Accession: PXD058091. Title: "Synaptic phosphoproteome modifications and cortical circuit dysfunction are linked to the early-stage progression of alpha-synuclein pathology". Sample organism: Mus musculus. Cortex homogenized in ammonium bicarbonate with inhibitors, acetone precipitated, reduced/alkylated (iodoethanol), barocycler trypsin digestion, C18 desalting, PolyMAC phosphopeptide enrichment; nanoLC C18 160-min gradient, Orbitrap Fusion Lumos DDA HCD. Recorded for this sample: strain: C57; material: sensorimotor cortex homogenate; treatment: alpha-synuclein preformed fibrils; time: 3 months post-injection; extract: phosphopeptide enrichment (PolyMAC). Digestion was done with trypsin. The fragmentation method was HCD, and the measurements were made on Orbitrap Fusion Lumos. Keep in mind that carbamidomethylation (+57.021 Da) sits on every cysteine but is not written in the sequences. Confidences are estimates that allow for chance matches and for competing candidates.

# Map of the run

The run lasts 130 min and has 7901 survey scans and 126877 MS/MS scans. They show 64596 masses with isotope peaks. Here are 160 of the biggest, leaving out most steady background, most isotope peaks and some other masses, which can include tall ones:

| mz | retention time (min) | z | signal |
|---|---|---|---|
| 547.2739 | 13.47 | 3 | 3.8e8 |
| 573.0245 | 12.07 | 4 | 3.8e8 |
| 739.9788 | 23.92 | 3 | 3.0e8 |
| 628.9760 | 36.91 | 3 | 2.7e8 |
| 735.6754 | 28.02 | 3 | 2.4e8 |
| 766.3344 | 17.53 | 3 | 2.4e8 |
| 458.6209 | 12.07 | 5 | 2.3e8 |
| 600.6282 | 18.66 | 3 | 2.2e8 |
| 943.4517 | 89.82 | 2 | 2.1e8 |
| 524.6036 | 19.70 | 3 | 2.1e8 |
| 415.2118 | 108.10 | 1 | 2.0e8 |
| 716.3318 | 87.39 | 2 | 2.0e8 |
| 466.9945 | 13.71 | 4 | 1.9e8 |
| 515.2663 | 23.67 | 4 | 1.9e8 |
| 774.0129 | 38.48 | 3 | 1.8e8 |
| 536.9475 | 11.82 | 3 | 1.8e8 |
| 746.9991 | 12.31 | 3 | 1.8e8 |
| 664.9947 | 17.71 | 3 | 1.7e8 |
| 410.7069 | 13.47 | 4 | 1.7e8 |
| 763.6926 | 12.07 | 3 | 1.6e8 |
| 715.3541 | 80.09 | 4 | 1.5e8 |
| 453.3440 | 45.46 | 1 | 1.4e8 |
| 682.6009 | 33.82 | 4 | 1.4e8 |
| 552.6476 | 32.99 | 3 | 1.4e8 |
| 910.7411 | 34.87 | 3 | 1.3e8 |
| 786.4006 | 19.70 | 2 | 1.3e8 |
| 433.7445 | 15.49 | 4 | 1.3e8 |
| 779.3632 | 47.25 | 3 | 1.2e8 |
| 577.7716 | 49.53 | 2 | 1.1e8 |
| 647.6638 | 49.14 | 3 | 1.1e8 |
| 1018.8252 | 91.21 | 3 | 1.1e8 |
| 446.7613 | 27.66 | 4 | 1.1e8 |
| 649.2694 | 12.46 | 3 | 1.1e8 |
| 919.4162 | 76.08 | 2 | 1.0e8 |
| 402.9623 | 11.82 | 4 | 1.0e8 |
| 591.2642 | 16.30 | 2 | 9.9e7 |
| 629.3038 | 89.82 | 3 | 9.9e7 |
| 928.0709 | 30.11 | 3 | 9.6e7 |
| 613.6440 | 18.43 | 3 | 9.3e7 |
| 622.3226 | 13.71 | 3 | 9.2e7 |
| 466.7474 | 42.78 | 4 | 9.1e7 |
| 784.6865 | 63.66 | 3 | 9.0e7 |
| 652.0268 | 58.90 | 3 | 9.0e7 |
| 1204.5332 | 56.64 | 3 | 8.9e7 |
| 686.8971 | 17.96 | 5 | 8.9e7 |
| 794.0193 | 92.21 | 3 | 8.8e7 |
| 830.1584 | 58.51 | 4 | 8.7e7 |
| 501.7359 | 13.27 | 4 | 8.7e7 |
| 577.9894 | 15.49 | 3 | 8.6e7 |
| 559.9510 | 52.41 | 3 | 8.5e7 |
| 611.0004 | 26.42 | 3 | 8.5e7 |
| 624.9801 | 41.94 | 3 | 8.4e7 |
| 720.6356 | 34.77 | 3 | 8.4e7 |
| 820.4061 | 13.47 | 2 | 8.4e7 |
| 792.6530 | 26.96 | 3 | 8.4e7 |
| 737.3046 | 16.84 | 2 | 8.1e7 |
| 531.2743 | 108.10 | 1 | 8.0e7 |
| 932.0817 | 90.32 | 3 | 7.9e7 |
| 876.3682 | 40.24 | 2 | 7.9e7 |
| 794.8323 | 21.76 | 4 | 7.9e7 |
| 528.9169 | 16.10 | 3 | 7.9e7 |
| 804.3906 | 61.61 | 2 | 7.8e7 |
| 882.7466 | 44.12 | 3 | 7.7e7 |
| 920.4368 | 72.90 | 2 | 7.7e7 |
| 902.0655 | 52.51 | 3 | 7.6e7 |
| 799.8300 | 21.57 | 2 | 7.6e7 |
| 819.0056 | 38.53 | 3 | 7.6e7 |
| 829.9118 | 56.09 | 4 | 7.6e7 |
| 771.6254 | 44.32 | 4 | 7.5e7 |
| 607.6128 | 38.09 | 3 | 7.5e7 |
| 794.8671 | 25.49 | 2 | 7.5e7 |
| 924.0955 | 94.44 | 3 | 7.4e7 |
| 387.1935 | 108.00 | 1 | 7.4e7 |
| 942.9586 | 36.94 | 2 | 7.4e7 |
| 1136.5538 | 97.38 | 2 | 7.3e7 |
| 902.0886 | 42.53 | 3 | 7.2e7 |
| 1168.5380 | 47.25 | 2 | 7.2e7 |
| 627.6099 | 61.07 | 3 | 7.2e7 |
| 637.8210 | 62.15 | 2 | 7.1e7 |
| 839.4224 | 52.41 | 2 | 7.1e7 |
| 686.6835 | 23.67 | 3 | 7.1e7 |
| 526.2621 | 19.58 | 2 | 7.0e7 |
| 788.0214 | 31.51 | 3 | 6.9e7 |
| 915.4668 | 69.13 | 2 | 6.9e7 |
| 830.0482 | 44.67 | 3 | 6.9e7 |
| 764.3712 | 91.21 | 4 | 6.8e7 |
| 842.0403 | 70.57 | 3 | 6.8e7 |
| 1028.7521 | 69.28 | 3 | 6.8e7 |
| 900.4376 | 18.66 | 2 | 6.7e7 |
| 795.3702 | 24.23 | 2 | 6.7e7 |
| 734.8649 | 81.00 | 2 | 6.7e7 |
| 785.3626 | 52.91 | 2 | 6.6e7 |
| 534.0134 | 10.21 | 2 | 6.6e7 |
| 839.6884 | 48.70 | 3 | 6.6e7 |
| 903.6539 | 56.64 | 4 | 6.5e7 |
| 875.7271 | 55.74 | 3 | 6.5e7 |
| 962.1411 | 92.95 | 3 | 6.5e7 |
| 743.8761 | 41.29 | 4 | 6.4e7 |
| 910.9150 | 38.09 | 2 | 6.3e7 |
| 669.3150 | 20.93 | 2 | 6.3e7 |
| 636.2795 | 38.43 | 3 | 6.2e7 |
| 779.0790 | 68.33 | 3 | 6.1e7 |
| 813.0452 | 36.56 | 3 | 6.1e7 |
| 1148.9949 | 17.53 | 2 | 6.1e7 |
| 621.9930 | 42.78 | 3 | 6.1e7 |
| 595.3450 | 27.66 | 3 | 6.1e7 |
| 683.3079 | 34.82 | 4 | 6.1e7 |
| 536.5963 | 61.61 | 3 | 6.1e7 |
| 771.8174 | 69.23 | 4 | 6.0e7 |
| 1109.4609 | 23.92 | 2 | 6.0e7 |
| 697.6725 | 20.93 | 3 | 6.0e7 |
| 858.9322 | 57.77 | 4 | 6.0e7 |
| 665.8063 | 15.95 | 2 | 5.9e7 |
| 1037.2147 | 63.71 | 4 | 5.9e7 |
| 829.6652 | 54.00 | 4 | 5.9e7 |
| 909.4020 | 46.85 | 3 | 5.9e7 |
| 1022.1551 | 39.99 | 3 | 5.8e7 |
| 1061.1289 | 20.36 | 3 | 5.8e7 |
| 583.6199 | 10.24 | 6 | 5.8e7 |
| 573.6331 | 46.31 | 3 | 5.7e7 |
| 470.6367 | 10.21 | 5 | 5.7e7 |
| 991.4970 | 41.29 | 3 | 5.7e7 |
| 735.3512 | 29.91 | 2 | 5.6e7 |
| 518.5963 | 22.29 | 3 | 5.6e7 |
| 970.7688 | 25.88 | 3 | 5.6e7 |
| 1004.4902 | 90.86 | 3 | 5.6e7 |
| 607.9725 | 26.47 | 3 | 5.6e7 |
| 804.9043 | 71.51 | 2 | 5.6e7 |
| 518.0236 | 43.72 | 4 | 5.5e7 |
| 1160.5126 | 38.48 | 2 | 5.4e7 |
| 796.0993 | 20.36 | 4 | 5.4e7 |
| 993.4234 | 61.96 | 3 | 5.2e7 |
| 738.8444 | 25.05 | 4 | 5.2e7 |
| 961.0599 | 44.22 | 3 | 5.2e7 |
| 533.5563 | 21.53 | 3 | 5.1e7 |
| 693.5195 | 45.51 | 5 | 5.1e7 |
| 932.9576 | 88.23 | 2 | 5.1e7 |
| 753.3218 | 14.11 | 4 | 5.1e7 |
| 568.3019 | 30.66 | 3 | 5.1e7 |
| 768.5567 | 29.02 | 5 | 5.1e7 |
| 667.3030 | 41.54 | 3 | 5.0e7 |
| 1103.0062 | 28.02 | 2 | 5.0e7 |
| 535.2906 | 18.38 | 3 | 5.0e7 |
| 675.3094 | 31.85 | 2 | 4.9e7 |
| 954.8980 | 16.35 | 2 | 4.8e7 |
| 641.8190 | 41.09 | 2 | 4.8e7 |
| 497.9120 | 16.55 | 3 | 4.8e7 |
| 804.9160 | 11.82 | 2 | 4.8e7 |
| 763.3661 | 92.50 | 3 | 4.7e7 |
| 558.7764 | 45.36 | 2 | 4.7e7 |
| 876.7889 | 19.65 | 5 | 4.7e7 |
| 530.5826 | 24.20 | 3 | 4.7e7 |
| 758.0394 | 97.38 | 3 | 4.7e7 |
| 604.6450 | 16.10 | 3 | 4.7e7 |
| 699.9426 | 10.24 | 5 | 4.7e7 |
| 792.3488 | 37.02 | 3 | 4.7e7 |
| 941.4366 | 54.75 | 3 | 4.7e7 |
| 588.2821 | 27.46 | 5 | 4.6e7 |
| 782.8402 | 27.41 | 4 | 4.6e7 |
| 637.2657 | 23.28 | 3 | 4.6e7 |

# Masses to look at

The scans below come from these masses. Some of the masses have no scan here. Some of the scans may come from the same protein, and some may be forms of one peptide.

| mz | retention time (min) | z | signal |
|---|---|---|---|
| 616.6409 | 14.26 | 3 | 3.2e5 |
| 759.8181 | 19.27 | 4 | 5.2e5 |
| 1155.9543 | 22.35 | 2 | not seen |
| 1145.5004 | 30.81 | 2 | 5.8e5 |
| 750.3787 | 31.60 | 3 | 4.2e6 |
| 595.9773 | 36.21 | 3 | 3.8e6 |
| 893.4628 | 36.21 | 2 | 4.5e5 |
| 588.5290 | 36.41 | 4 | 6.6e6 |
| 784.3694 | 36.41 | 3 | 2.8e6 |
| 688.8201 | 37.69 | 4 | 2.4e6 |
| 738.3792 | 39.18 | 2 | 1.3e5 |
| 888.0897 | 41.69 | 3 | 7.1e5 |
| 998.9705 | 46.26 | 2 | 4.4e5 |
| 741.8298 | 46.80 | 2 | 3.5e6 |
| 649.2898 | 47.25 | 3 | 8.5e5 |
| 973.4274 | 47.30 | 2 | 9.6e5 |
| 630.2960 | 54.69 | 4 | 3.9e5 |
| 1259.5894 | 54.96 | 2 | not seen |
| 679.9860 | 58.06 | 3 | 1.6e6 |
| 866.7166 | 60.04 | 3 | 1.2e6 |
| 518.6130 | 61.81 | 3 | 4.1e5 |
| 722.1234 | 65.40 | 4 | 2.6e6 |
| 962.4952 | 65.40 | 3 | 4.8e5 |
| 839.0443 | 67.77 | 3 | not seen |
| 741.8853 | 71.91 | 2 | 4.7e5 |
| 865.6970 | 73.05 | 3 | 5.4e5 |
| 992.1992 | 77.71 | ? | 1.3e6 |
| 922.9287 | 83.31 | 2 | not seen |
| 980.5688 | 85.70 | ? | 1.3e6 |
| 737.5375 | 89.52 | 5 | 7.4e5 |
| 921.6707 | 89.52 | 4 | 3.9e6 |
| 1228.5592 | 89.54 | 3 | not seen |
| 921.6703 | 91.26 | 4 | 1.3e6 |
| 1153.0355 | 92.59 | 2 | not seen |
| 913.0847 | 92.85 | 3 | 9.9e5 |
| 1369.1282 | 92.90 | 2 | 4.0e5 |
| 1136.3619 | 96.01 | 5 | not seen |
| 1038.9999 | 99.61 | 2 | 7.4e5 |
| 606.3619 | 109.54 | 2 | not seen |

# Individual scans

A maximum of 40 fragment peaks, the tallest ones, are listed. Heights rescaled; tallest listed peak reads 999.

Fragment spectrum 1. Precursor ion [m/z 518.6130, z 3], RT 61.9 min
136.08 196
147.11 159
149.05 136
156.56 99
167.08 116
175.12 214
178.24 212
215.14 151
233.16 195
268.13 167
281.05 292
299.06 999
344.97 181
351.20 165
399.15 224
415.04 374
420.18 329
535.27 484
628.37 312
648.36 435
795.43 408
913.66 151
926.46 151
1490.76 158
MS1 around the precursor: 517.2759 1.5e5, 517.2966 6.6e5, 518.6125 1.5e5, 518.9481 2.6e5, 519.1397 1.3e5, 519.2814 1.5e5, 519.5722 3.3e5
Annotated peaks: 147.11: y1 +K; 535.27: y5; 648.36: y6 +I; 795.43: y7 +F; 628.37: b6
Rank 1: AKELSVMFIETSAK
Estimated probability: 90%

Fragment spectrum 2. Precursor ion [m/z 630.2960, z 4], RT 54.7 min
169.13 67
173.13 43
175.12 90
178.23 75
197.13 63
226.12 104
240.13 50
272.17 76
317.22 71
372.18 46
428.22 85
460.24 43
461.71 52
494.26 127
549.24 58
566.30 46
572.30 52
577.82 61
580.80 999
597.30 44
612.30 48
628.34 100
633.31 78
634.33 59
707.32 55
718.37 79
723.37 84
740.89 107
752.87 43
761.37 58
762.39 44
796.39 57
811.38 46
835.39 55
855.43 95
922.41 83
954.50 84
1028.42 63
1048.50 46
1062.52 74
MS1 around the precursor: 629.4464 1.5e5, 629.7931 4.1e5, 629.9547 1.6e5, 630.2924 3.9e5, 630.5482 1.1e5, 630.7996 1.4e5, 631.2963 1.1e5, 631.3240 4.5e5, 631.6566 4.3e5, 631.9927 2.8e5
Annotated peaks: 317.22: y3 +GIK; 718.37: y7; 855.43: y8 +H; 428.22: y8^2; 954.50: y9 +V; 577.82: y11^2 +TV; 628.34: y12^2 +T; 740.89: y14^2 +PQ; 494.26: y14^3; 796.39: y15-H2O^2; 811.38: b8-H3PO4
Rank 1: S(ph)SSSVHLMEPQTTVVHNATDGIK
Estimated probability: 30%
Not ruled out: SS(ph)SSVHLMEPQTTVVHNATDGIK 20%; SSSS(ph)VHLMEPQTTVVHNATDGIK 20%; SSS(ph)SVHLMEPQTTVVHNATDGIK 20%
These differ only in where the modification sits.

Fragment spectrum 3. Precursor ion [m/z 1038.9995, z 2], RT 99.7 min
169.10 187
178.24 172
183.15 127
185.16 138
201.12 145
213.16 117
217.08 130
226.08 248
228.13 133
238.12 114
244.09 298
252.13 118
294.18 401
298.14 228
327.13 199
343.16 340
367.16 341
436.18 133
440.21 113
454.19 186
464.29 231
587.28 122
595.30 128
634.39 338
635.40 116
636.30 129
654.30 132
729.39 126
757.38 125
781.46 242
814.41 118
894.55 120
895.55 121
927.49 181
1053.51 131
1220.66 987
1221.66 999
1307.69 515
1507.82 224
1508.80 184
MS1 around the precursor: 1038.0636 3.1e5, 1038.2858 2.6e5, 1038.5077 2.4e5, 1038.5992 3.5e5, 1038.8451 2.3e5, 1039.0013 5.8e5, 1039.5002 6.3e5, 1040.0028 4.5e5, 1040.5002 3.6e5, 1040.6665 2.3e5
Annotated peaks: 294.18: y2 +FK; 464.29: y4 +GI; 634.39: y6 +GL; 781.46: y7 +F; 894.55: y8 +L; 1220.66: y12; 1307.69: y13 +S; 1507.82: y15 +SL; 244.09: b3-H3PO4; 343.16: b4-H3PO4; 201.12: int. SL; 217.08: int. ES; 228.13: int. GLG; 327.13: int. PGGD; 587.28: int. PGGDLF; 895.55: y8+i; 1221.66: y12+i
Rank 1: SSS(ph)VESLSPGGDLFGLGIFK
Estimated probability: 45%
Not ruled out: S(ph)SSVESLSPGGDLFGLGIFK 30%; SS(ph)SVESLSPGGDLFGLGIFK 20%
These differ only in where the modification sits.

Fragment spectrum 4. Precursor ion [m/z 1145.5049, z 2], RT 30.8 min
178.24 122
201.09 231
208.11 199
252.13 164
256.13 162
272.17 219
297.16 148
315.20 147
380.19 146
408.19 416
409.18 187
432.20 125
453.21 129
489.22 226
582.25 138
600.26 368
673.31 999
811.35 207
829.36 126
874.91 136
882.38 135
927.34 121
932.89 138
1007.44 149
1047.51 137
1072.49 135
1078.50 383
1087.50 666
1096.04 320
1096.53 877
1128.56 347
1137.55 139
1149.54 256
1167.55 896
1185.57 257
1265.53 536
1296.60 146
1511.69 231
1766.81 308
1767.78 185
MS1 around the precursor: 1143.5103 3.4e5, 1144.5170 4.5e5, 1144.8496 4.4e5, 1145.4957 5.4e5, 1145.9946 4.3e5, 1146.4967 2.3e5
Annotated peaks: 272.17: y2 +PR; 432.20: y3 +C; 489.22: y4 +G; 673.31: y6 +PS; 927.34: y8 +SS(ph); 1265.53: y12; 932.89: y18^2; 297.16: b3 +QPA; 829.36: y8-H3PO4; 1167.55: y12-H3PO4; 1296.60: y13-H3PO4; 1511.69: y15-H3PO4; 1766.81: y18-H3PO4; 208.11: b2-H2O; 408.19: b4-H2O; 409.18: b4-NH3; 1007.44: b10-H2O; 201.09: int. AE; 256.13: int. PGT; 600.26: int. PGTSQE
Rank 1: QPAEPGTSQEPGLASS(ph)PSGCPR
Estimated probability: 75%
Not ruled out: QPAEPGTSQEPGLAS(ph)SPSGCPR 15%
These differ only in where the modification sits.

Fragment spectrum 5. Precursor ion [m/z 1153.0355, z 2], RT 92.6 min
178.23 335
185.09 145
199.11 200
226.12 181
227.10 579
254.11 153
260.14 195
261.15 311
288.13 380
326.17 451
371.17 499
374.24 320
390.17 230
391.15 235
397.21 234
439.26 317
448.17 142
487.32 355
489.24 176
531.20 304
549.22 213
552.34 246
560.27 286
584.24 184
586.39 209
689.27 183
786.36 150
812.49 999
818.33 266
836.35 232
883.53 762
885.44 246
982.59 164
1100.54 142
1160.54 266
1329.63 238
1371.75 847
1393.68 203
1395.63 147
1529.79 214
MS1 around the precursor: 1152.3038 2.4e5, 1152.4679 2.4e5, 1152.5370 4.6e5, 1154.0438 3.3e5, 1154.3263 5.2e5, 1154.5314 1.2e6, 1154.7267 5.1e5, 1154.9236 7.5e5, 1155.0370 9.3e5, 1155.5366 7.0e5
Annotated peaks: 261.15: y2 +NK; 374.24: y3 +L; 487.32: y4 +I; 586.39: y5 +V; 812.49: y7 +PE; 883.53: y8 +A; 982.59: y9 +V; 1371.75: y12 +PEY; 288.13: b2 +TW; 371.17: b3-H2O; 836.35: b7-H3PO4; 260.14: a2; 199.11: int. PE-CO; 227.10: int. PE; 326.17: int. PEV; 390.17: int. PEY; 397.21: int. VAPE; 439.26: int. PEVI; 489.24: int. PEYV; 552.34: int. PEVIL; 560.27: int. PEYVA
Rank 1: TWTFCGT(ph)PEYVAPEVILNK
Estimated probability: 65%
Not ruled out: TWT(ph)FCGTPEYVAPEVILNK 35%
These differ only in where the modification sits.

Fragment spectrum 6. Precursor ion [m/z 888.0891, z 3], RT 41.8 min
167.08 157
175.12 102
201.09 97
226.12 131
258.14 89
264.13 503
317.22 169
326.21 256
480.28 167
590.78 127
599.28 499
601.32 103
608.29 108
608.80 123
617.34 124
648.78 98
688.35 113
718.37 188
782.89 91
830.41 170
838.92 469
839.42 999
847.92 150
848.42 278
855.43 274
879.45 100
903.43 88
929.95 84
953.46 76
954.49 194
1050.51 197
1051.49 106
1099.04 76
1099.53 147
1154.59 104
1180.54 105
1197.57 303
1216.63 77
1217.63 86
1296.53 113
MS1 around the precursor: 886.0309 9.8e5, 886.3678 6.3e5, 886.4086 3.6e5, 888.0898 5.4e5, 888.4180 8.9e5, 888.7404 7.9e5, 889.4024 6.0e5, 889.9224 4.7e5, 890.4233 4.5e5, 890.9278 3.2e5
Annotated peaks: 317.22: y3 +GIK; 718.37: y7; 855.43: y8 +H; 954.49: y9 +V; 1180.54: y21^2; 258.14: y5-H2O^2
Rank 1: KSSSSVHLM(ox)EPQT(ph)TVVHNATDGIK
Estimated probability: 15%
Not ruled out: KSSSSVHLM(ox)EPQTT(ph)VVHNATDGIK 15%; KSSSS(ph)VHLM(ox)EPQTTVVHNATDGIK 10%; KSSS(ph)SVHLM(ox)EPQTTVVHNATDGIK 5%; none of these 55%
These differ only in where the modification sits.

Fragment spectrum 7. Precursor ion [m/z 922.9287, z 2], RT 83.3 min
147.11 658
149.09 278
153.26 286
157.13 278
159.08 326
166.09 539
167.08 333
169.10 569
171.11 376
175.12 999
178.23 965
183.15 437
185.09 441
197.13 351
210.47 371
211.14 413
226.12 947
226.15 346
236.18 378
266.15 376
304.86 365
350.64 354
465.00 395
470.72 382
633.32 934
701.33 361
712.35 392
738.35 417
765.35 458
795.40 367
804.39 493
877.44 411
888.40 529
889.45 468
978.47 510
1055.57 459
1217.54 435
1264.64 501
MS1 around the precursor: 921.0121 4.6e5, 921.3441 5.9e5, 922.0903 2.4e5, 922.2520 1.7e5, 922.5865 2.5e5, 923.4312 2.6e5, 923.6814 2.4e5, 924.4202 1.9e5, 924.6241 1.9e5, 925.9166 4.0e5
Annotated peaks: no ion series assigned
Rank 1: none found

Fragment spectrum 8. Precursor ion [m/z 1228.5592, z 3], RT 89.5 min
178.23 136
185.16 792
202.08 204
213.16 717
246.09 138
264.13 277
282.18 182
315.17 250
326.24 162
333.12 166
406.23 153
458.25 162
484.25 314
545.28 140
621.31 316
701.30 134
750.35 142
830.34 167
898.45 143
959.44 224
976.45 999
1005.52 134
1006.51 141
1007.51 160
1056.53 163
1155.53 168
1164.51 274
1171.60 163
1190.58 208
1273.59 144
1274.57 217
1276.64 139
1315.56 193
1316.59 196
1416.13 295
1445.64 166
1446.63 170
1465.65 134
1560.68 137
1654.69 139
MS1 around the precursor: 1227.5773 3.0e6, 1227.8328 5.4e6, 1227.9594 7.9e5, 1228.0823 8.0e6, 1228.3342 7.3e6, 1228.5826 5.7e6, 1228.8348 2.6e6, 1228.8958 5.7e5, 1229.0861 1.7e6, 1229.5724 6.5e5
Annotated peaks: 484.25: y4; 621.31: y5 +H; 750.35: y6 +E; 976.45: y8 +PE; 213.16: b2 +VI; 326.24: b3 +L; 1445.64: y13-H3PO4; 185.16: a2; 202.08: int. SN; 246.09: int. NM; 315.17: int. LSN; 333.12: int. SNM; 701.30: int. PEEHHA; 1446.63: y13-H3PO4+i
Rank 1: VILSNMVSISSEPFGHLVDDGDIS(ph)DPEEHHAEK
Estimated probability: 75%
Not ruled out: none of these 25%

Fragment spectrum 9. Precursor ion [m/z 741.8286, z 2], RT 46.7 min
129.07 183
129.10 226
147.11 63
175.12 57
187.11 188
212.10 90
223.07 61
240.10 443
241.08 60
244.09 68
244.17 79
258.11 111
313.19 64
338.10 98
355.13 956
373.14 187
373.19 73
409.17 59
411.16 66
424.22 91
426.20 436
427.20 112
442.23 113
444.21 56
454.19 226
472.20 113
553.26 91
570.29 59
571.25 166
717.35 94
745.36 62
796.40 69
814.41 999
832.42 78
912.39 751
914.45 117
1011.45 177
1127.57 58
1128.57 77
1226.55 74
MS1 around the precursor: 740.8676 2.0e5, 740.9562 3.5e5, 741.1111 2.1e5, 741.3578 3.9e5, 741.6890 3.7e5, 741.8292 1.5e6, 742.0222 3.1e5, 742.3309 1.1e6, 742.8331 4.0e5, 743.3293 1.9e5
Annotated peaks: 147.11: y1 +K; 244.17: y2 +P; 411.16: y3 +S(ph); 912.39: y7; 1011.45: y8 +V; 258.11: b2 +EQ; 373.14: b3 +D; 472.20: b4 +V; 129.10: y1-H2O; 313.19: y3-H3PO4; 442.23: y4-H3PO4; 570.29: y5-H3PO4; 717.35: y6-H3PO4; 814.41: y7-H3PO4; 1127.57: y10-H3PO4; 240.10: b2-H2O; 241.08: b2-NH3; 355.13: b3-H2O; 454.19: b4-H2O; 553.26: b5-H2O; 444.21: a4; 244.09: int. QD; 373.19: int. PFQ
Rank 1: EQDVVPFQES(ph)PK
Estimated probability: 99%

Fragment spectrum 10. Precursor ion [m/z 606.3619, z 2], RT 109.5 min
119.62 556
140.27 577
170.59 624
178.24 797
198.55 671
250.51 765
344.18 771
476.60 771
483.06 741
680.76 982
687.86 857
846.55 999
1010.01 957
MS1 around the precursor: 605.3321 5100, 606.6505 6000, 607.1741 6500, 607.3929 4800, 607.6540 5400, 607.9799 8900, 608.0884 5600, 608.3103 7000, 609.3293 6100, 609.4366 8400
Annotated peaks: 846.55: y6
Rank 1: LHDRIVFRR
Estimated probability: 60%
Not ruled out: none of these 40%

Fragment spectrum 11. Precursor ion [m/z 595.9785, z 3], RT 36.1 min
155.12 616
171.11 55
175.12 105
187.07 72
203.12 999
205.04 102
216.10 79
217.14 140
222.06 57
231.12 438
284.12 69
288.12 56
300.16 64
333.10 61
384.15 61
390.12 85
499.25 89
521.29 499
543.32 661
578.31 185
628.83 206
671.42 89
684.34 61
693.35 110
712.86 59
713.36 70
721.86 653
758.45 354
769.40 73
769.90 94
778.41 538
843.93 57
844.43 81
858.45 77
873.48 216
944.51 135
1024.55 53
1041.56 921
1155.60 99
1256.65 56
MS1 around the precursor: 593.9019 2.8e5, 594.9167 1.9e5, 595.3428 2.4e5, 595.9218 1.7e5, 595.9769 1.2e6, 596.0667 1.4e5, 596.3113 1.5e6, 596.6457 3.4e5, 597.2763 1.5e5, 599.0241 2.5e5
Annotated peaks: 175.12: y1 +R; 543.32: y5; 671.42: y6 +K; 758.45: y7 +S; 873.48: y8 +D; 944.51: y9 +A; 1041.56: y10 +P; 521.29: y10^2; 1155.60: y11 +N; 578.31: y11^2; 1256.65: y12 +T; 628.83: y12^2; 693.35: y13^2 +E; 721.86: y14^2 +G; 778.41: y15^2 +L; 843.93: y16^2 +M; 231.12: b2 +VM; 1024.55: y10-NH3; 684.34: y13-H2O^2; 712.86: y14-H2O^2; 713.36: y14-NH3^2; 769.40: y15-H2O^2; 769.90: y15-NH3^2; 203.12: a2; 171.11: int. LG; 187.07: int. GE; 216.10: int. TN; 284.12: int. PAD; 288.12: int. GET; 300.16: int. LGE; 499.25: int. PADSK; 844.43: y16^2+i
Rank 1: VMLGETNPADSKPGTIR
Estimated probability: 99%

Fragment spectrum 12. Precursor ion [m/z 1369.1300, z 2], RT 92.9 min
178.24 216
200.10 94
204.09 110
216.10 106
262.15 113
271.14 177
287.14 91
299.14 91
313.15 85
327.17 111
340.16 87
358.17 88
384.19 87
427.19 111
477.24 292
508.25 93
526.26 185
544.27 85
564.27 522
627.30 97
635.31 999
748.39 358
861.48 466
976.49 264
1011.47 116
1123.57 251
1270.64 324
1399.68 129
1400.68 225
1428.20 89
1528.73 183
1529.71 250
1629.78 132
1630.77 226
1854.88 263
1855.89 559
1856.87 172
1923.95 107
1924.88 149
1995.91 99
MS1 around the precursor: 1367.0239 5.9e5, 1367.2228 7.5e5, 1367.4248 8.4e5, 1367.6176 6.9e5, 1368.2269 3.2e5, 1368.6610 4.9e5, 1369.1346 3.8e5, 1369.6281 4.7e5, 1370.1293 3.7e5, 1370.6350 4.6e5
Annotated peaks: 262.15: y2 +SR; 477.24: y4 +SQ; 564.27: y5 +S; 635.31: y6 +A; 748.39: y7 +I; 861.48: y8 +L; 976.49: y9 +D; 1123.57: y10 +F; 1270.64: y11 +F; 1399.68: y12 +E; 1528.73: y13 +E; 1629.78: y14 +T; 1854.88: y16 +PQ; 271.14: b3 +AAQ; 358.17: b4 +S; 544.27: b6 +SV; 340.16: b4-H2O; 427.19: b5-H2O; 526.26: b6-H2O; 627.30: b7-H2O; 200.10: int. AQ; 216.10: int. QS; 287.14: int. AQS; 327.17: int. PQT; 1630.77: y14+i; 1855.89: y16+i
Rank 1: AAQSSVTAS(ph)PQTEEFFDLIASSQSR
Estimated probability: 75%
Not ruled out: AAQSSVT(ph)ASPQTEEFFDLIASSQSR 15%; none of these 10%
These differ only in where the modification sits.

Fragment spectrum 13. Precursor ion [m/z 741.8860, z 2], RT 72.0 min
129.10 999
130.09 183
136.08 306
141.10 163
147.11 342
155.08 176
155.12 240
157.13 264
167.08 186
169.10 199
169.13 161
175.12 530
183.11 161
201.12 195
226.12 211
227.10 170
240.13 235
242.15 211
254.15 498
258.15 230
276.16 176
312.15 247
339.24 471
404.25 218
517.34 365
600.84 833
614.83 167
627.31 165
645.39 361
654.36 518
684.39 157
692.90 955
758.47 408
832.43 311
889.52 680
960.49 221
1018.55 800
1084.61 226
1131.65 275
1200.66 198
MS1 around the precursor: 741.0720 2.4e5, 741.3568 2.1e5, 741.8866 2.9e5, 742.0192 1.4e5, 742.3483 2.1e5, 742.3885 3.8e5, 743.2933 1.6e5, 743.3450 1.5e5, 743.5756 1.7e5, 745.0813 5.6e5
Annotated peaks: 147.11: y1 +K; 404.25: y3 +KE; 517.34: y4 +L; 645.39: y5 +Q; 758.47: y6 +I; 889.52: y7 +M; 1018.55: y8 +E; 1131.65: y9 +L; 129.10: y1-H2O; 130.09: y1-NH3; 258.15: y2-H2O; 1200.66: y10-H3PO4; 600.84: y10-H3PO4^2; 254.15: b3-H3PO4; 627.31: b6-H3PO4; 157.13: a2; 692.90: precursor-H3PO4^2; 242.15: int. IQ
Rank 1: ALS(ph)LEMIQLKEK
Estimated probability: 99%

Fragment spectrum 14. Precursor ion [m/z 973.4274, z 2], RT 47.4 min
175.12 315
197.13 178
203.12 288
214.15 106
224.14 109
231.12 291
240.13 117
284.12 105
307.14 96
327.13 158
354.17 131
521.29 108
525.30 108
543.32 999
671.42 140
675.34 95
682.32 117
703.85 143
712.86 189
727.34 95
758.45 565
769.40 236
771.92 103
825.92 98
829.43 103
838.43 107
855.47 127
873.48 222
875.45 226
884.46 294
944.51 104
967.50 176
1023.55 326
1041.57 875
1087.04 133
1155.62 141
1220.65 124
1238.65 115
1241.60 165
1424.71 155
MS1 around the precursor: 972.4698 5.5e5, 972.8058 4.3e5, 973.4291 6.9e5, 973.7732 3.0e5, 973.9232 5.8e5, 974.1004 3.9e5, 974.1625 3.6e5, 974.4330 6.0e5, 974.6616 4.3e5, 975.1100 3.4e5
Against scan 11, the neutral mass is about 159.93 Da heavier. The peaks in common include that scan's b2, y1, y5 and y6.
Annotated peaks: 175.12: y1 +R; 543.32: y5; 671.42: y6 +K; 231.12: b2 +VM; 855.47: y8-H3PO4; 1023.55: y10-H3PO4; 727.34: b7-H3PO4; 203.12: a2; 284.12: int. PAD
Rank 1: VMLGET(ph)NPADS(ph)KPGTIR
Estimated probability: 90%

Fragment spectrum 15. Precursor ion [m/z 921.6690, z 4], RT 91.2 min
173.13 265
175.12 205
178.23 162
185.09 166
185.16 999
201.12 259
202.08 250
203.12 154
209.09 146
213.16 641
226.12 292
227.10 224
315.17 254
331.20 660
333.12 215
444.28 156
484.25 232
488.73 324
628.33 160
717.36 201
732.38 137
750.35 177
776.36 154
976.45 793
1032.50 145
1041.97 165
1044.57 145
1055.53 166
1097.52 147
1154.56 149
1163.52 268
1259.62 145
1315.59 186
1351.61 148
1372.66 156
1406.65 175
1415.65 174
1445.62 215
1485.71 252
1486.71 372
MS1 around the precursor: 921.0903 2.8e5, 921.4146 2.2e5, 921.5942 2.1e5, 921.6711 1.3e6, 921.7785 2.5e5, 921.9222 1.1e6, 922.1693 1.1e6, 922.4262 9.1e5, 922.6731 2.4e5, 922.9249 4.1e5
Annotated peaks: 484.25: y4; 750.35: y6 +EH; 976.45: y8 +PE; 488.73: y8^2; 213.16: b2 +VI; 1044.57: b10; 1445.62: y13-H3PO4; 1163.52: y21-H3PO4^2; 185.16: a2; 315.17: int. LSN; 333.12: int. SNM
Rank 1: VILSNMVSISSEPFGHLVDDGDIS(ph)DPEEHHAEK
Estimated probability: 45%
Not ruled out: none of these 55%

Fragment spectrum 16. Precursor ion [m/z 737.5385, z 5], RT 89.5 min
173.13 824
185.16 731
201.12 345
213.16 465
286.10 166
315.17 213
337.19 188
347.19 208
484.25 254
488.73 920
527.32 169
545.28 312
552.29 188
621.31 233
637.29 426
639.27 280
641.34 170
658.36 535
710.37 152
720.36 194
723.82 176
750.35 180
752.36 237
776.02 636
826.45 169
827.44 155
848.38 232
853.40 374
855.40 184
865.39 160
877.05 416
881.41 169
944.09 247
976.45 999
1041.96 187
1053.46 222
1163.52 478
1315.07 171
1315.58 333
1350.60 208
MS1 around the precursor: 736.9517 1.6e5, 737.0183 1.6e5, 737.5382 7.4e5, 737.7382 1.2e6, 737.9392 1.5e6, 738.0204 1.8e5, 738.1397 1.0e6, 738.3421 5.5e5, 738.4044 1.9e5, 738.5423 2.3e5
Annotated peaks: 347.19: y3 +AEK; 484.25: y4 +H; 621.31: y5 +H; 750.35: y6 +E; 976.45: y8 +PE; 488.73: y8^2; 213.16: b2 +VI; 527.32: b5 +LSN; 658.36: b6 +M; 637.29: y11-H3PO4^2; 1163.52: y21-H3PO4^2; 1315.07: y24-H3PO4^2; 641.34: b6-NH3; 826.45: b8-H2O; 827.44: b8-NH3; 185.16: a2; 173.13: int. LS-CO; 201.12: int. LS; 315.17: int. LSN; 552.29: int. PFGHL; 1315.58: y24-H3PO4^2+i
Rank 1: VILSNMVSISSEPFGHLVDDGDIS(ph)DPEEHHAEK
Estimated probability: 90%

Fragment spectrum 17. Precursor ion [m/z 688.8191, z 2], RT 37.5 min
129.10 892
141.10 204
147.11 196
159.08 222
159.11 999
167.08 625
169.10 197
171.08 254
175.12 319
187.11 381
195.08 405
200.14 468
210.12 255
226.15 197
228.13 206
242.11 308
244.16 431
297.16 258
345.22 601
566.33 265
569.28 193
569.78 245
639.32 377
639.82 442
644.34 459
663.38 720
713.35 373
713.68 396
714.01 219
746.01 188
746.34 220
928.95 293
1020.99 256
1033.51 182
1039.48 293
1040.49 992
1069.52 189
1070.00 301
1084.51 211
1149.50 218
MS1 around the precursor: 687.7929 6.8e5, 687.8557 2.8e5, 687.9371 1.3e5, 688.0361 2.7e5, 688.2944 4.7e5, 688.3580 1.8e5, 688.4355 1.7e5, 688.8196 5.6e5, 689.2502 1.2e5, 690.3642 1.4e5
Annotated peaks: 147.11: y1 +K; 566.33: y6; 663.38: y7 +P; 1149.50: y11; 228.13: b2 +NL; 129.10: y1-H2O; 210.12: b2-H2O; 297.16: b3-H2O; 200.14: a2
Rank 1: NLSMTS(ph)PPPGPAK
Estimated probability: 40%
Not ruled out: NLS(ph)MTSPPPGPAK 30%; NLSMT(ph)SPPPGPAK 15%
These differ only in where the modification sits.

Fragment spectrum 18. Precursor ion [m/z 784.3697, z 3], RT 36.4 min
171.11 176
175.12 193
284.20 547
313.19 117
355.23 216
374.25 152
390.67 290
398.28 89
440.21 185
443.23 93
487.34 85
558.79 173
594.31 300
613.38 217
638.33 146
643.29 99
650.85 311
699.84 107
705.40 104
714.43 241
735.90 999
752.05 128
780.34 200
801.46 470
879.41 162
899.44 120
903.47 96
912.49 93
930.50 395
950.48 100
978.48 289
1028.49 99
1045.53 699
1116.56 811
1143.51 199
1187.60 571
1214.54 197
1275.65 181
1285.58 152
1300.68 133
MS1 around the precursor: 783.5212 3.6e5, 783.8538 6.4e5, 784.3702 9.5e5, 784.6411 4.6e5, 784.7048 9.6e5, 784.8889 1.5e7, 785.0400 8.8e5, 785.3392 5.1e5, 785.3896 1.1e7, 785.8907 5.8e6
Annotated peaks: 175.12: y1 +R; 705.40: y6; 780.34: b6; 390.67: b6^2; 879.41: b7 +V; 440.21: b7^2; 978.48: b8 +V; 903.47: y8-H3PO4; 1275.65: y11-H3PO4; 638.33: y11-H3PO4^2; 950.48: a8
Rank 1: NHREQDVVPFQES(ph)PKYAAR
Estimated probability: 90%

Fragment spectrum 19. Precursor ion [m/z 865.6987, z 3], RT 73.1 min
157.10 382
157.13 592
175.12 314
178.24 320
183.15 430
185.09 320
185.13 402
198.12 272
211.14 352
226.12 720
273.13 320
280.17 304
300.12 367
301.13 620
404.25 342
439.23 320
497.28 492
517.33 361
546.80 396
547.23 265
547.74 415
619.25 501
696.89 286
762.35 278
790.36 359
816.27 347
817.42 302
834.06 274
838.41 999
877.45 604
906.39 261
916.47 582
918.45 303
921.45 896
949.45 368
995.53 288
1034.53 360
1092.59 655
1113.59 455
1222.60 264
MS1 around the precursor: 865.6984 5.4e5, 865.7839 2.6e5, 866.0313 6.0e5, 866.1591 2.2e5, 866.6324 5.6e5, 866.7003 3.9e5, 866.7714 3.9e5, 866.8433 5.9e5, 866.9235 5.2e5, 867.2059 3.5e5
Annotated peaks: 404.25: y3 +KEK; 517.33: y4 +I; 995.53: y8; 1092.59: y9 +P; 546.80: y9^2; 301.13: b2 +HY; 273.13: a2
Rank 1: HYT(ph)VGSY(ph)DSFDAPSDYIIKEK
Estimated probability: 25%
Not ruled out: HYT(ph)VGS(ph)YDSFDAPSDYIIKEK 20%; HYT(ph)VGSYDS(ph)FDAPSDYIIKEK 15%; HYTVGS(ph)Y(ph)DSFDAPSDYIIKEK 10%; none of these 30%
These differ only in where the modification sits.

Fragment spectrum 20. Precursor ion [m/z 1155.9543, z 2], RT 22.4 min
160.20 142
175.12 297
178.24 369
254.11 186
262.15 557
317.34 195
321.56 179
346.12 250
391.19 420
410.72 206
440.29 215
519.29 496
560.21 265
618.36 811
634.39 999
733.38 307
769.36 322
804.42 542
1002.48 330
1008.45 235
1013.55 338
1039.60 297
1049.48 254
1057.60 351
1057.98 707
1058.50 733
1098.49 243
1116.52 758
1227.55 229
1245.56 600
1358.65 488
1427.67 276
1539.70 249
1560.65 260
Annotated peaks: 175.12: y1 +R; 262.15: y2 +S; 391.19: y3 +E; 519.29: y4 +K; 618.36: y5 +V; 733.38: y6 +D; 804.42: y7 +A; 560.21: b5; 1002.48: y9-H3PO4; 1116.52: y10-H3PO4; 1245.56: y11-H3PO4; 1358.65: y12-H3PO4; 346.12: int. SEE
Rank 1: VSEEDQS(ph)LENS(ph)EADVKESR
Estimated probability: 85%
Not ruled out: VS(ph)EEDQSLENS(ph)EADVKESR 10%
These differ only in where the modification sits.

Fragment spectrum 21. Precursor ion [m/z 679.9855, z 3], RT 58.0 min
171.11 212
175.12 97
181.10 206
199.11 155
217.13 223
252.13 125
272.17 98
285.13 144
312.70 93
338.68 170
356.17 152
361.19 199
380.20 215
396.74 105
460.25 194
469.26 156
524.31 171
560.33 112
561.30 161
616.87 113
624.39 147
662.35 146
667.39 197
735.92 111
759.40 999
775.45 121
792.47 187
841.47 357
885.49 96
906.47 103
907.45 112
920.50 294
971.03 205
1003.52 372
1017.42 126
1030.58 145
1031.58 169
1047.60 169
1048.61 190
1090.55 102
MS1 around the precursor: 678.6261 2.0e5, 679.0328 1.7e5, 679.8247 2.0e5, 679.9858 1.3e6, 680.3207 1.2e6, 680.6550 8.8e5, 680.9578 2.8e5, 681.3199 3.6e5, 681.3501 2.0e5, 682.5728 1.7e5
Annotated peaks: 175.12: y1 +R; 460.25: y4 +PTS; 561.30: y5 +T; 662.35: y6 +T; 759.40: y7 +P; 380.20: y7^2; 906.47: y8 +F; 1003.52: y9 +P; 1090.55: y10 +S; 285.13: b2 +FH; 356.17: b3 +A; 469.26: b4 +L; 1017.42: b9-H2O
Rank 1: FHALSS(ph)PQSPFPTTPTSR
Estimated probability: 80%
Not ruled out: FHALS(ph)SPQSPFPTTPTSR 20%
These differ only in where the modification sits.

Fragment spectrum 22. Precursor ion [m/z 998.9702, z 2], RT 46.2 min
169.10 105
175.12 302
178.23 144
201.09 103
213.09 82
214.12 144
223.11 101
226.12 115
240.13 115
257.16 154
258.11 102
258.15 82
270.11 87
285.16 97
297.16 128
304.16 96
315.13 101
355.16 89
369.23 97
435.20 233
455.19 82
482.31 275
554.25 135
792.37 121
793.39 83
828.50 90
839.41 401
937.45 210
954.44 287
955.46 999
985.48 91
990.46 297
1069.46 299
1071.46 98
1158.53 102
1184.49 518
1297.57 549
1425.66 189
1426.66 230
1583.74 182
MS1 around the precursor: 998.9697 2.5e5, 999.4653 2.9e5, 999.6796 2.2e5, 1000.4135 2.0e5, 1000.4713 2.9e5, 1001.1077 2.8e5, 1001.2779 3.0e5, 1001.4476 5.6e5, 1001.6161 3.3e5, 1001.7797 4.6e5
Annotated peaks: 175.12: y1 +R; 304.16: y2 +E; 435.20: y3 +M; 839.41: y6 +FKE; 954.44: y7 +D; 1069.46: y8 +D; 1184.49: y9 +D; 1297.57: y10 +L; 1425.66: y11 +K; 1583.74: y13 +GT; 792.37: y13^2; 214.12: b3 +VGG; 285.16: b4 +A; 1158.53: b12; 554.25: b7-H2O; 257.16: a4; 990.46: precursor-NH3^2; 201.09: int. AE; 240.13: int. KE-H2O; 258.11: int. GAE; 258.15: int. KE; 315.13: int. GGAE; 1426.66: y11+i
Rank 1: VGGAEGTKLDDDFKEMER
Estimated probability: 99%

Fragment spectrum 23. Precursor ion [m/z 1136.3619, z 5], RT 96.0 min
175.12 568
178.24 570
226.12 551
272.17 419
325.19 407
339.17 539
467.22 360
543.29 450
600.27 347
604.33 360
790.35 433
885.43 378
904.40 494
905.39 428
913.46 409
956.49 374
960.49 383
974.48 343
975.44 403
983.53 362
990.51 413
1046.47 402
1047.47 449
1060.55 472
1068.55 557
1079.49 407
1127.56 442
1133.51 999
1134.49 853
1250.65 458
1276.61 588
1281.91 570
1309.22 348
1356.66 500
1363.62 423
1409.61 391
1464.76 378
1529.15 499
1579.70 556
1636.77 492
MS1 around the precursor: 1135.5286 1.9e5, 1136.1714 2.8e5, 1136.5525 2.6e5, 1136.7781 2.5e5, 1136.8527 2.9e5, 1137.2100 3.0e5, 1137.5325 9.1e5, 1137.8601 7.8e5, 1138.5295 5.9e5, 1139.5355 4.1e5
Annotated peaks: no ion series assigned
Rank 1: unknown

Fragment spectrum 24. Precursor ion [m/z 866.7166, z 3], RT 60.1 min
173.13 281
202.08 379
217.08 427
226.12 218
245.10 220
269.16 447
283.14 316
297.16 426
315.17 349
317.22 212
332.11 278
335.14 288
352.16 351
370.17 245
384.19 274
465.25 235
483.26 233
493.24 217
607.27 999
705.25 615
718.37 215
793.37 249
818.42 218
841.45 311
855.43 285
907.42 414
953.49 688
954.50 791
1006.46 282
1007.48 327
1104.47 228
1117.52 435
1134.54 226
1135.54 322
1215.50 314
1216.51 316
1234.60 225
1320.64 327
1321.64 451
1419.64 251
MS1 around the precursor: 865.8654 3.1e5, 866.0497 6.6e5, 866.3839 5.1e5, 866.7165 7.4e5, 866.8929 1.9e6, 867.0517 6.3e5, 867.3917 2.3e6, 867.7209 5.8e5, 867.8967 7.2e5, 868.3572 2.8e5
Annotated peaks: 317.22: y3 +GIK; 718.37: y7; 855.43: y8 +H; 954.50: y9 +V
Rank 1: S(ph)SSS(ph)VHLMEPQTTVVHNATDGIK
Estimated probability: 10%
Not ruled out: S(ph)S(ph)SSVHLMEPQTTVVHNATDGIK 10%; S(ph)SS(ph)SVHLMEPQTTVVHNATDGIK 10%; none of these 70%
These differ only in where the modification sits.

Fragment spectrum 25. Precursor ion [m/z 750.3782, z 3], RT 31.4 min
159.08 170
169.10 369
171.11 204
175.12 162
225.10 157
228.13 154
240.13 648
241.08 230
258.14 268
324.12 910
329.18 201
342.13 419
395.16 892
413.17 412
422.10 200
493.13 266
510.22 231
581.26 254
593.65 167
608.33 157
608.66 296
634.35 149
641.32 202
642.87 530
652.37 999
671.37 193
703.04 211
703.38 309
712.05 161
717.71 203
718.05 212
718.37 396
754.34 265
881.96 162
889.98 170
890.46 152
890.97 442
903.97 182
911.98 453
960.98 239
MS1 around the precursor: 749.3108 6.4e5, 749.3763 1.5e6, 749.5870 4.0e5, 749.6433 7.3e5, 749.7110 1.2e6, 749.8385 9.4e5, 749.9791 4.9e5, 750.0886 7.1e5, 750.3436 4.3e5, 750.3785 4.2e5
Annotated peaks: 175.12: y1 +R; 642.87: y12^2; 171.11: b2 +GL; 228.13: b3 +G; 329.18: b4 +T; 960.98: b19^2; 634.35: y12-NH3^2; 911.98: b19-H3PO4^2
Rank 1: GLGTPAEATS(ph)PPRPRPGPTGPR
Estimated probability: 85%
Not ruled out: GLGTPAEAT(ph)SPPRPRPGPTGPR 5%
These differ only in where the modification sits.

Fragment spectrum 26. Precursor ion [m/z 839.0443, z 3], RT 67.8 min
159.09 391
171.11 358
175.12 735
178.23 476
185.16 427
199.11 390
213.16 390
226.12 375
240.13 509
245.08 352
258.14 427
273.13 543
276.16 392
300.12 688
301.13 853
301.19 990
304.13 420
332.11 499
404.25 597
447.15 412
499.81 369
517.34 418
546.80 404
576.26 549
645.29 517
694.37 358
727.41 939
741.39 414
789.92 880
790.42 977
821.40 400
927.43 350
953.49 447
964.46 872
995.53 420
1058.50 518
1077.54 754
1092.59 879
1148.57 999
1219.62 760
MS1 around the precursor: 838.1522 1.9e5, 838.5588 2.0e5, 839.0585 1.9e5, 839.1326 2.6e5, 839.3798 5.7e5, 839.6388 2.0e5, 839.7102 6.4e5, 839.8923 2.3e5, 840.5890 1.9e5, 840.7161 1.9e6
Annotated peaks: 276.16: y2 +EK; 404.25: y3 +K; 517.34: y4 +I; 995.53: y8; 1092.59: y9 +P; 546.80: y9^2; 301.13: b2 +HY; 645.29: b6; 258.14: y2-H2O; 273.13: a2; 300.12: int. PSD; 576.26: int. PSDYI
Rank 1: HYTVGSYDS(ph)FDAPSDYIIKEK
Estimated probability: 30%
Not ruled out: HYT(ph)VGSYDSFDAPSDYIIKEK 25%; HYTVGSY(ph)DSFDAPSDYIIKEK 20%; HYTVGS(ph)YDSFDAPSDYIIKEK 10%
These differ only in where the modification sits.

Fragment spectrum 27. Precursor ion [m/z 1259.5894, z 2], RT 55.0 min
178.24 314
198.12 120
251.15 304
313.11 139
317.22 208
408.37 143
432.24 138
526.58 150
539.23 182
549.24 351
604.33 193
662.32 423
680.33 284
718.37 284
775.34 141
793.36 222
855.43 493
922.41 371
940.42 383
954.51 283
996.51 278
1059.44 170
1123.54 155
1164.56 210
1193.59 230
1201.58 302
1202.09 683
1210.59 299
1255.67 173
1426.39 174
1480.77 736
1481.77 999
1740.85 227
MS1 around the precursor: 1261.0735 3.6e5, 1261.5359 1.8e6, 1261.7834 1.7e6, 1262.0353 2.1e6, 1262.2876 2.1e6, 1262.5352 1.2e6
Annotated peaks: 317.22: y3 +GIK; 432.24: y4 +D; 604.33: y6 +AT; 718.37: y7 +N; 855.43: y8 +H; 954.51: y9 +V; 1255.67: y12 +TTV; 1480.77: y14 +PQ; 1740.85: y16 +ME; 680.33: b7-H3PO4; 940.42: b9-H3PO4; 1210.59: precursor-H3PO4^2; 1481.77: y14+i
Rank 1: S(ph)SSSVHLMEPQTTVVHNATDGIK
Estimated probability: 50%
Not ruled out: SSSS(ph)VHLMEPQTTVVHNATDGIK 15%; SS(ph)SSVHLMEPQTTVVHNATDGIK 10%; SSS(ph)SVHLMEPQTTVVHNATDGIK 10%
These differ only in where the modification sits.

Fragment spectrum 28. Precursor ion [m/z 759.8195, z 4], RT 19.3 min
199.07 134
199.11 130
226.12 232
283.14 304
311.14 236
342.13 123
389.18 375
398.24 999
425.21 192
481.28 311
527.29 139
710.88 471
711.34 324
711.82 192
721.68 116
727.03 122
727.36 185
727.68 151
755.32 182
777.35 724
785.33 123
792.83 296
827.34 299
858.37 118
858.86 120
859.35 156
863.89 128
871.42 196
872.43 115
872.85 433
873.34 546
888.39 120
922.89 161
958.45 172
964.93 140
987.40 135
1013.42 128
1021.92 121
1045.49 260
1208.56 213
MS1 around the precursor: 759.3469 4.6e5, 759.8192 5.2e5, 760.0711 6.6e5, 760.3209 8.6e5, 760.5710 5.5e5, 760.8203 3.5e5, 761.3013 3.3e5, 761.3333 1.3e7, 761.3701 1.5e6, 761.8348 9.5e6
Annotated peaks: 398.24: y4; 777.35: y7 +PTT(ph); 389.18: y7^2; 755.32: y14^2; 859.35: b9; 987.40: b11 +GA; 792.83: b17^2; 872.85: b18^2 +C; 481.28: y5-H3PO4; 888.39: y8-H2O; 199.11: int. PT; 873.34: b18^2+i
Rank 1: GADDAKEGDGASHTSQGCVESAEPTT(ph)PPGK
Estimated probability: 85%
Not ruled out: none of these 15%

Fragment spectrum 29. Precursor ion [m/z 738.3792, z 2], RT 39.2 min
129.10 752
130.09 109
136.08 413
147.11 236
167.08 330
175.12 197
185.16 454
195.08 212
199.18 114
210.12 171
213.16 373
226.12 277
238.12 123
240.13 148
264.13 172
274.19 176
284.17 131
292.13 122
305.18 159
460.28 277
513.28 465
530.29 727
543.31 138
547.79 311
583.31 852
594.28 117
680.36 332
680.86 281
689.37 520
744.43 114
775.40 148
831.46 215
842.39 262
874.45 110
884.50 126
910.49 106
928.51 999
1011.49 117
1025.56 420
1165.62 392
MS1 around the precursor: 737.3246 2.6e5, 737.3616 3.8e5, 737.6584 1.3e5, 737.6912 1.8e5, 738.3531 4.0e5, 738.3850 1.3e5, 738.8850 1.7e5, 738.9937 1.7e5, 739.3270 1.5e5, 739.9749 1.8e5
Annotated peaks: 147.11: y1 +K; 305.18: y3 +GT; 530.29: y5 +PQ; 744.43: y7 +TL; 831.46: y8 +S; 928.51: y9 +P; 1025.56: y10 +P; 513.28: y10^2; 213.16: b2 +IV; 129.10: y1-H2O; 130.09: y1-NH3; 910.49: y9-H2O; 547.79: y11-H3PO4^2; 1165.62: y12-H3PO4; 583.31: y12-H3PO4^2; 185.16: a2; 226.12: int. PQ
Rank 1: IVAS(ph)PPSTLPQGTK
Estimated probability: 99%

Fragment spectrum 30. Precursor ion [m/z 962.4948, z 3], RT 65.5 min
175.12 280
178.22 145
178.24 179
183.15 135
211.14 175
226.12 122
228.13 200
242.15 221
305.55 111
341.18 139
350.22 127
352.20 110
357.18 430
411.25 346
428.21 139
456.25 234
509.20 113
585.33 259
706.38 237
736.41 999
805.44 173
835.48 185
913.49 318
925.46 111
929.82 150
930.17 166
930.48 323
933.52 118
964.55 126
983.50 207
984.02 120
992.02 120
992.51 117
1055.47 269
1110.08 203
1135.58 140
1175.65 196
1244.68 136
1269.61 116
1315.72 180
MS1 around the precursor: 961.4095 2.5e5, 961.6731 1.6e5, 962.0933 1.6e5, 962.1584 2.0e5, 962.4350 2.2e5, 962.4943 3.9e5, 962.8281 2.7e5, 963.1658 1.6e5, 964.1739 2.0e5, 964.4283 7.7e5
Annotated peaks: 175.12: y1 +R; 411.25: y3 +VH; 736.41: y6 +PLD; 835.48: y7 +V; 1175.65: y10 +PDK; 242.15: b2 +LQ; 357.18: b3 +D; 456.25: b4 +V; 706.38: b6 +IH; 933.52: b8 +VQ; 1244.68: y11-H3PO4; 1315.72: y12-H3PO4; 992.02: y19-H3PO4^2; 1110.08: y21-H3PO4^2; 183.15: int. PL-CO; 211.14: int. PL; 228.13: int. VQ; 341.18: int. PDK; 350.22: int. VIH
Rank 1: LQDVIHVQGGSPLQAS(ph)PDKVPLDVHR
Estimated probability: 95%

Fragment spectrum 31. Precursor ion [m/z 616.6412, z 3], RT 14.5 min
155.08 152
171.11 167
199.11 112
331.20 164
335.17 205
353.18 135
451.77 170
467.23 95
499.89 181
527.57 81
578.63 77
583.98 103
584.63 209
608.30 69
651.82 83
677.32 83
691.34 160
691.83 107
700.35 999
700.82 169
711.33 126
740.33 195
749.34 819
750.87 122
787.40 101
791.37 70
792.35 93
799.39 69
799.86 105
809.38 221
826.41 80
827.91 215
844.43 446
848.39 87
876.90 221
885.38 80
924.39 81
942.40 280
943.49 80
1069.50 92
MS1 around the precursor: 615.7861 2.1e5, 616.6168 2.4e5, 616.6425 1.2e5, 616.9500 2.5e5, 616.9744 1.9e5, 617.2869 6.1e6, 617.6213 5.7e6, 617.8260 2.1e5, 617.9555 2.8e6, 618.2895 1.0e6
Annotated peaks: no ion series assigned
Rank 1: no confident match

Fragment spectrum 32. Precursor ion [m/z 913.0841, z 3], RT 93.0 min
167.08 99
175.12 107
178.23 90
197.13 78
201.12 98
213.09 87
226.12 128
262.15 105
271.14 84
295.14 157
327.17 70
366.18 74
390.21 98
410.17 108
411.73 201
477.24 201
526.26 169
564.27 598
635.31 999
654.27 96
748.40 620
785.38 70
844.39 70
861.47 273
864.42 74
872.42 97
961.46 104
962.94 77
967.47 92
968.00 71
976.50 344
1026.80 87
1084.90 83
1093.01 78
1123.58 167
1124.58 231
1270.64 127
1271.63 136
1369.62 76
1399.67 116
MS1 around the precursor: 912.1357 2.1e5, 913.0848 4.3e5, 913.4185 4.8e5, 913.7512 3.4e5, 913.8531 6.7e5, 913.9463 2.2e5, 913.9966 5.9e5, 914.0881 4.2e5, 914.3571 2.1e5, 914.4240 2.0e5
Annotated peaks: 175.12: y1 +R; 262.15: y2 +S; 390.21: y3 +Q; 477.24: y4 +S; 564.27: y5 +S; 635.31: y6 +A; 748.40: y7 +I; 861.47: y8 +L; 976.50: y9 +D; 1123.58: y10 +F; 1270.64: y11 +F; 271.14: b3 +AAQ; 526.26: b6-H2O; 785.38: b9-H3PO4; 1369.62: b14-H3PO4; 201.12: int. VT; 226.12: int. PQ; 327.17: int. PQT; 410.17: int. FFD; 1124.58: y10+i; 1271.63: y11+i
Rank 1: AAQSSVTAS(ph)PQTEEFFDLIASSQSR
Estimated probability: 55%
Not ruled out: AAQS(ph)SVTASPQTEEFFDLIASSQSR 15%; AAQSS(ph)VTASPQTEEFFDLIASSQSR 15%; AAQSSVT(ph)ASPQTEEFFDLIASSQSR 5%
These differ only in where the modification sits.

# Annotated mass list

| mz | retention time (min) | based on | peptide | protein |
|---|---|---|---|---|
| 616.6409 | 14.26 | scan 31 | unlabelled | - |
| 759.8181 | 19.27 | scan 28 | GADDAKEGDGASHTSQGCVESAEPTT(ph)PPGK | Akap6 |
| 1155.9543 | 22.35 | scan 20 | VSEEDQS(ph)LENS(ph)EADVKESR (site uncertain) | Abca2 |
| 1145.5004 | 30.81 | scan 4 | QPAEPGTSQEPGLASS(ph)PSGCPR (site uncertain) | Abca2 |
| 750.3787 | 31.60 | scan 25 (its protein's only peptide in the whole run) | GLGTPAEATS(ph)PPRPRPGPTGPR (site uncertain) | Grik5 (rests on one peptide) |
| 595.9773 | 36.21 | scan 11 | VMLGETNPADSKPGTIR | Nme1 (or a close relative) |
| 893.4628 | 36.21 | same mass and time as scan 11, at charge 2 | VMLGETNPADSKPGTIR | Nme1 (or a close relative) |
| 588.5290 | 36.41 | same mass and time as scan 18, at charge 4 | NHREQDVVPFQES(ph)PKYAAR | Shank1 |
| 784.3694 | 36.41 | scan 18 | NHREQDVVPFQES(ph)PKYAAR | Shank1 |
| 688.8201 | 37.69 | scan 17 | NLSMTS(ph)PPPGPAK (site uncertain) | Ahi1 |
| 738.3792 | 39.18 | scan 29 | IVAS(ph)PPSTLPQGTK | Cttnbp2 |
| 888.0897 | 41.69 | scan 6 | KSSSSVHLM(ox)EPQT(ph)TVVHNATDGIK (only a guess) | Camk2g, if the peptide is right |
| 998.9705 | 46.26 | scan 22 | VGGAEGTKLDDDFKEMER | Sh3gl2 |
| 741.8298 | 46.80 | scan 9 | EQDVVPFQES(ph)PK | Shank1 |
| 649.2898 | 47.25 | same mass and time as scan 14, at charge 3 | VMLGET(ph)NPADS(ph)KPGTIR | Nme1 (or a close relative) |
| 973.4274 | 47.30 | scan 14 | VMLGET(ph)NPADS(ph)KPGTIR | Nme1 (or a close relative) |
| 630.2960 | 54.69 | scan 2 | S(ph)SSSVHLMEPQTTVVHNATDGIK (site uncertain) | Camk2g |
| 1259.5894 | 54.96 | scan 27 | S(ph)SSSVHLMEPQTTVVHNATDGIK (site uncertain) | Camk2g |
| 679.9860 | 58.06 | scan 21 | FHALSS(ph)PQSPFPTTPTSR (site uncertain) | Sipa1l1 |
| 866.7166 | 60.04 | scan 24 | S(ph)SSS(ph)VHLMEPQTTVVHNATDGIK (only a guess) | Camk2g, if the peptide is right |
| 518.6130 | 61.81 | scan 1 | AKELSVMFIETSAK | Rab6b |
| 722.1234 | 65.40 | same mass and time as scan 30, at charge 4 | LQDVIHVQGGSPLQAS(ph)PDKVPLDVHR | Prkg2 |
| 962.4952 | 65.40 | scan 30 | LQDVIHVQGGSPLQAS(ph)PDKVPLDVHR | Prkg2 |
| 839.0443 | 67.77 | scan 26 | HYTVGSYDS(ph)FDAPSDYIIKEK (site uncertain) | a variant or close relative of Shank1 |
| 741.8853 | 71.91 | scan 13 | ALS(ph)LEMIQLKEK | Prkg2 |
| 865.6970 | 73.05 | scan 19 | HYT(ph)VGSY(ph)DSFDAPSDYIIKEK (only a guess) | a variant or close relative of Shank1, if the peptide is right |
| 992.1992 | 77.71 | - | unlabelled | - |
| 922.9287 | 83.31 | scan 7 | unlabelled | - |
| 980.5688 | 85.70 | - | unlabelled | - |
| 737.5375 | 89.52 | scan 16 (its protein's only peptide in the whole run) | VILSNMVSISSEPFGHLVDDGDIS(ph)DPEEHHAEK | Eipr1 (rests on one peptide) |
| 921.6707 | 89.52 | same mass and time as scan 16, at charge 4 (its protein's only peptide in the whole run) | VILSNMVSISSEPFGHLVDDGDIS(ph)DPEEHHAEK | Eipr1 (rests on one peptide) |
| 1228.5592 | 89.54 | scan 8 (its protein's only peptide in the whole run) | VILSNMVSISSEPFGHLVDDGDIS(ph)DPEEHHAEK (uncertain) | Eipr1, if the peptide is right (rests on one peptide) |
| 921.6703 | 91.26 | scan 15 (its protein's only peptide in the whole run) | VILSNMVSISSEPFGHLVDDGDIS(ph)DPEEHHAEK (only a guess) | Eipr1, if the peptide is right (rests on one peptide) |
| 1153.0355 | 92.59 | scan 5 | TWTFCGT(ph)PEYVAPEVILNK (site uncertain) | Prkg2 |
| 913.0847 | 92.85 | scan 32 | AAQSSVTAS(ph)PQTEEFFDLIASSQSR (site uncertain) | Gpsm1 |
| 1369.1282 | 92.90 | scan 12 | AAQSSVTAS(ph)PQTEEFFDLIASSQSR (site uncertain) | Gpsm1 |
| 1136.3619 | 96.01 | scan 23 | unlabelled | - |
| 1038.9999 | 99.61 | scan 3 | SSS(ph)VESLSPGGDLFGLGIFK (site uncertain) | Akap6 |
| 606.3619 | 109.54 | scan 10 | LHDRIVFRR (uncertain) | Pnpo, if the peptide is right |

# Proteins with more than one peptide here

- Scans 3 and 28: 2 peptides of A-kinase anchor protein 6 (Akap6, Q2VEB4). These scans cover residues 1562-1581 and 2210-2239 of its 2308 residues.
- Scans 4 and 20: 2 peptides of ATP-binding cassette sub-family A member 2 (Abca2, P41234). These scans cover residues 1223-1244 and 1321-1339 of its 2434 residues.
- Scans 5, 13 and 30: 3 peptides of cGMP-dependent protein kinase 2 (Prkg2, Q61410). These scans cover residues 82-107, 429-440 and 607-625 of its 762 residues.
- Scans 9, 18 and 26: 3 peptides of SH3 and multiple ankyrin repeat domains protein 1 (Shank1, D3YZU1) or of its close relatives. Scan 19 may belong here too.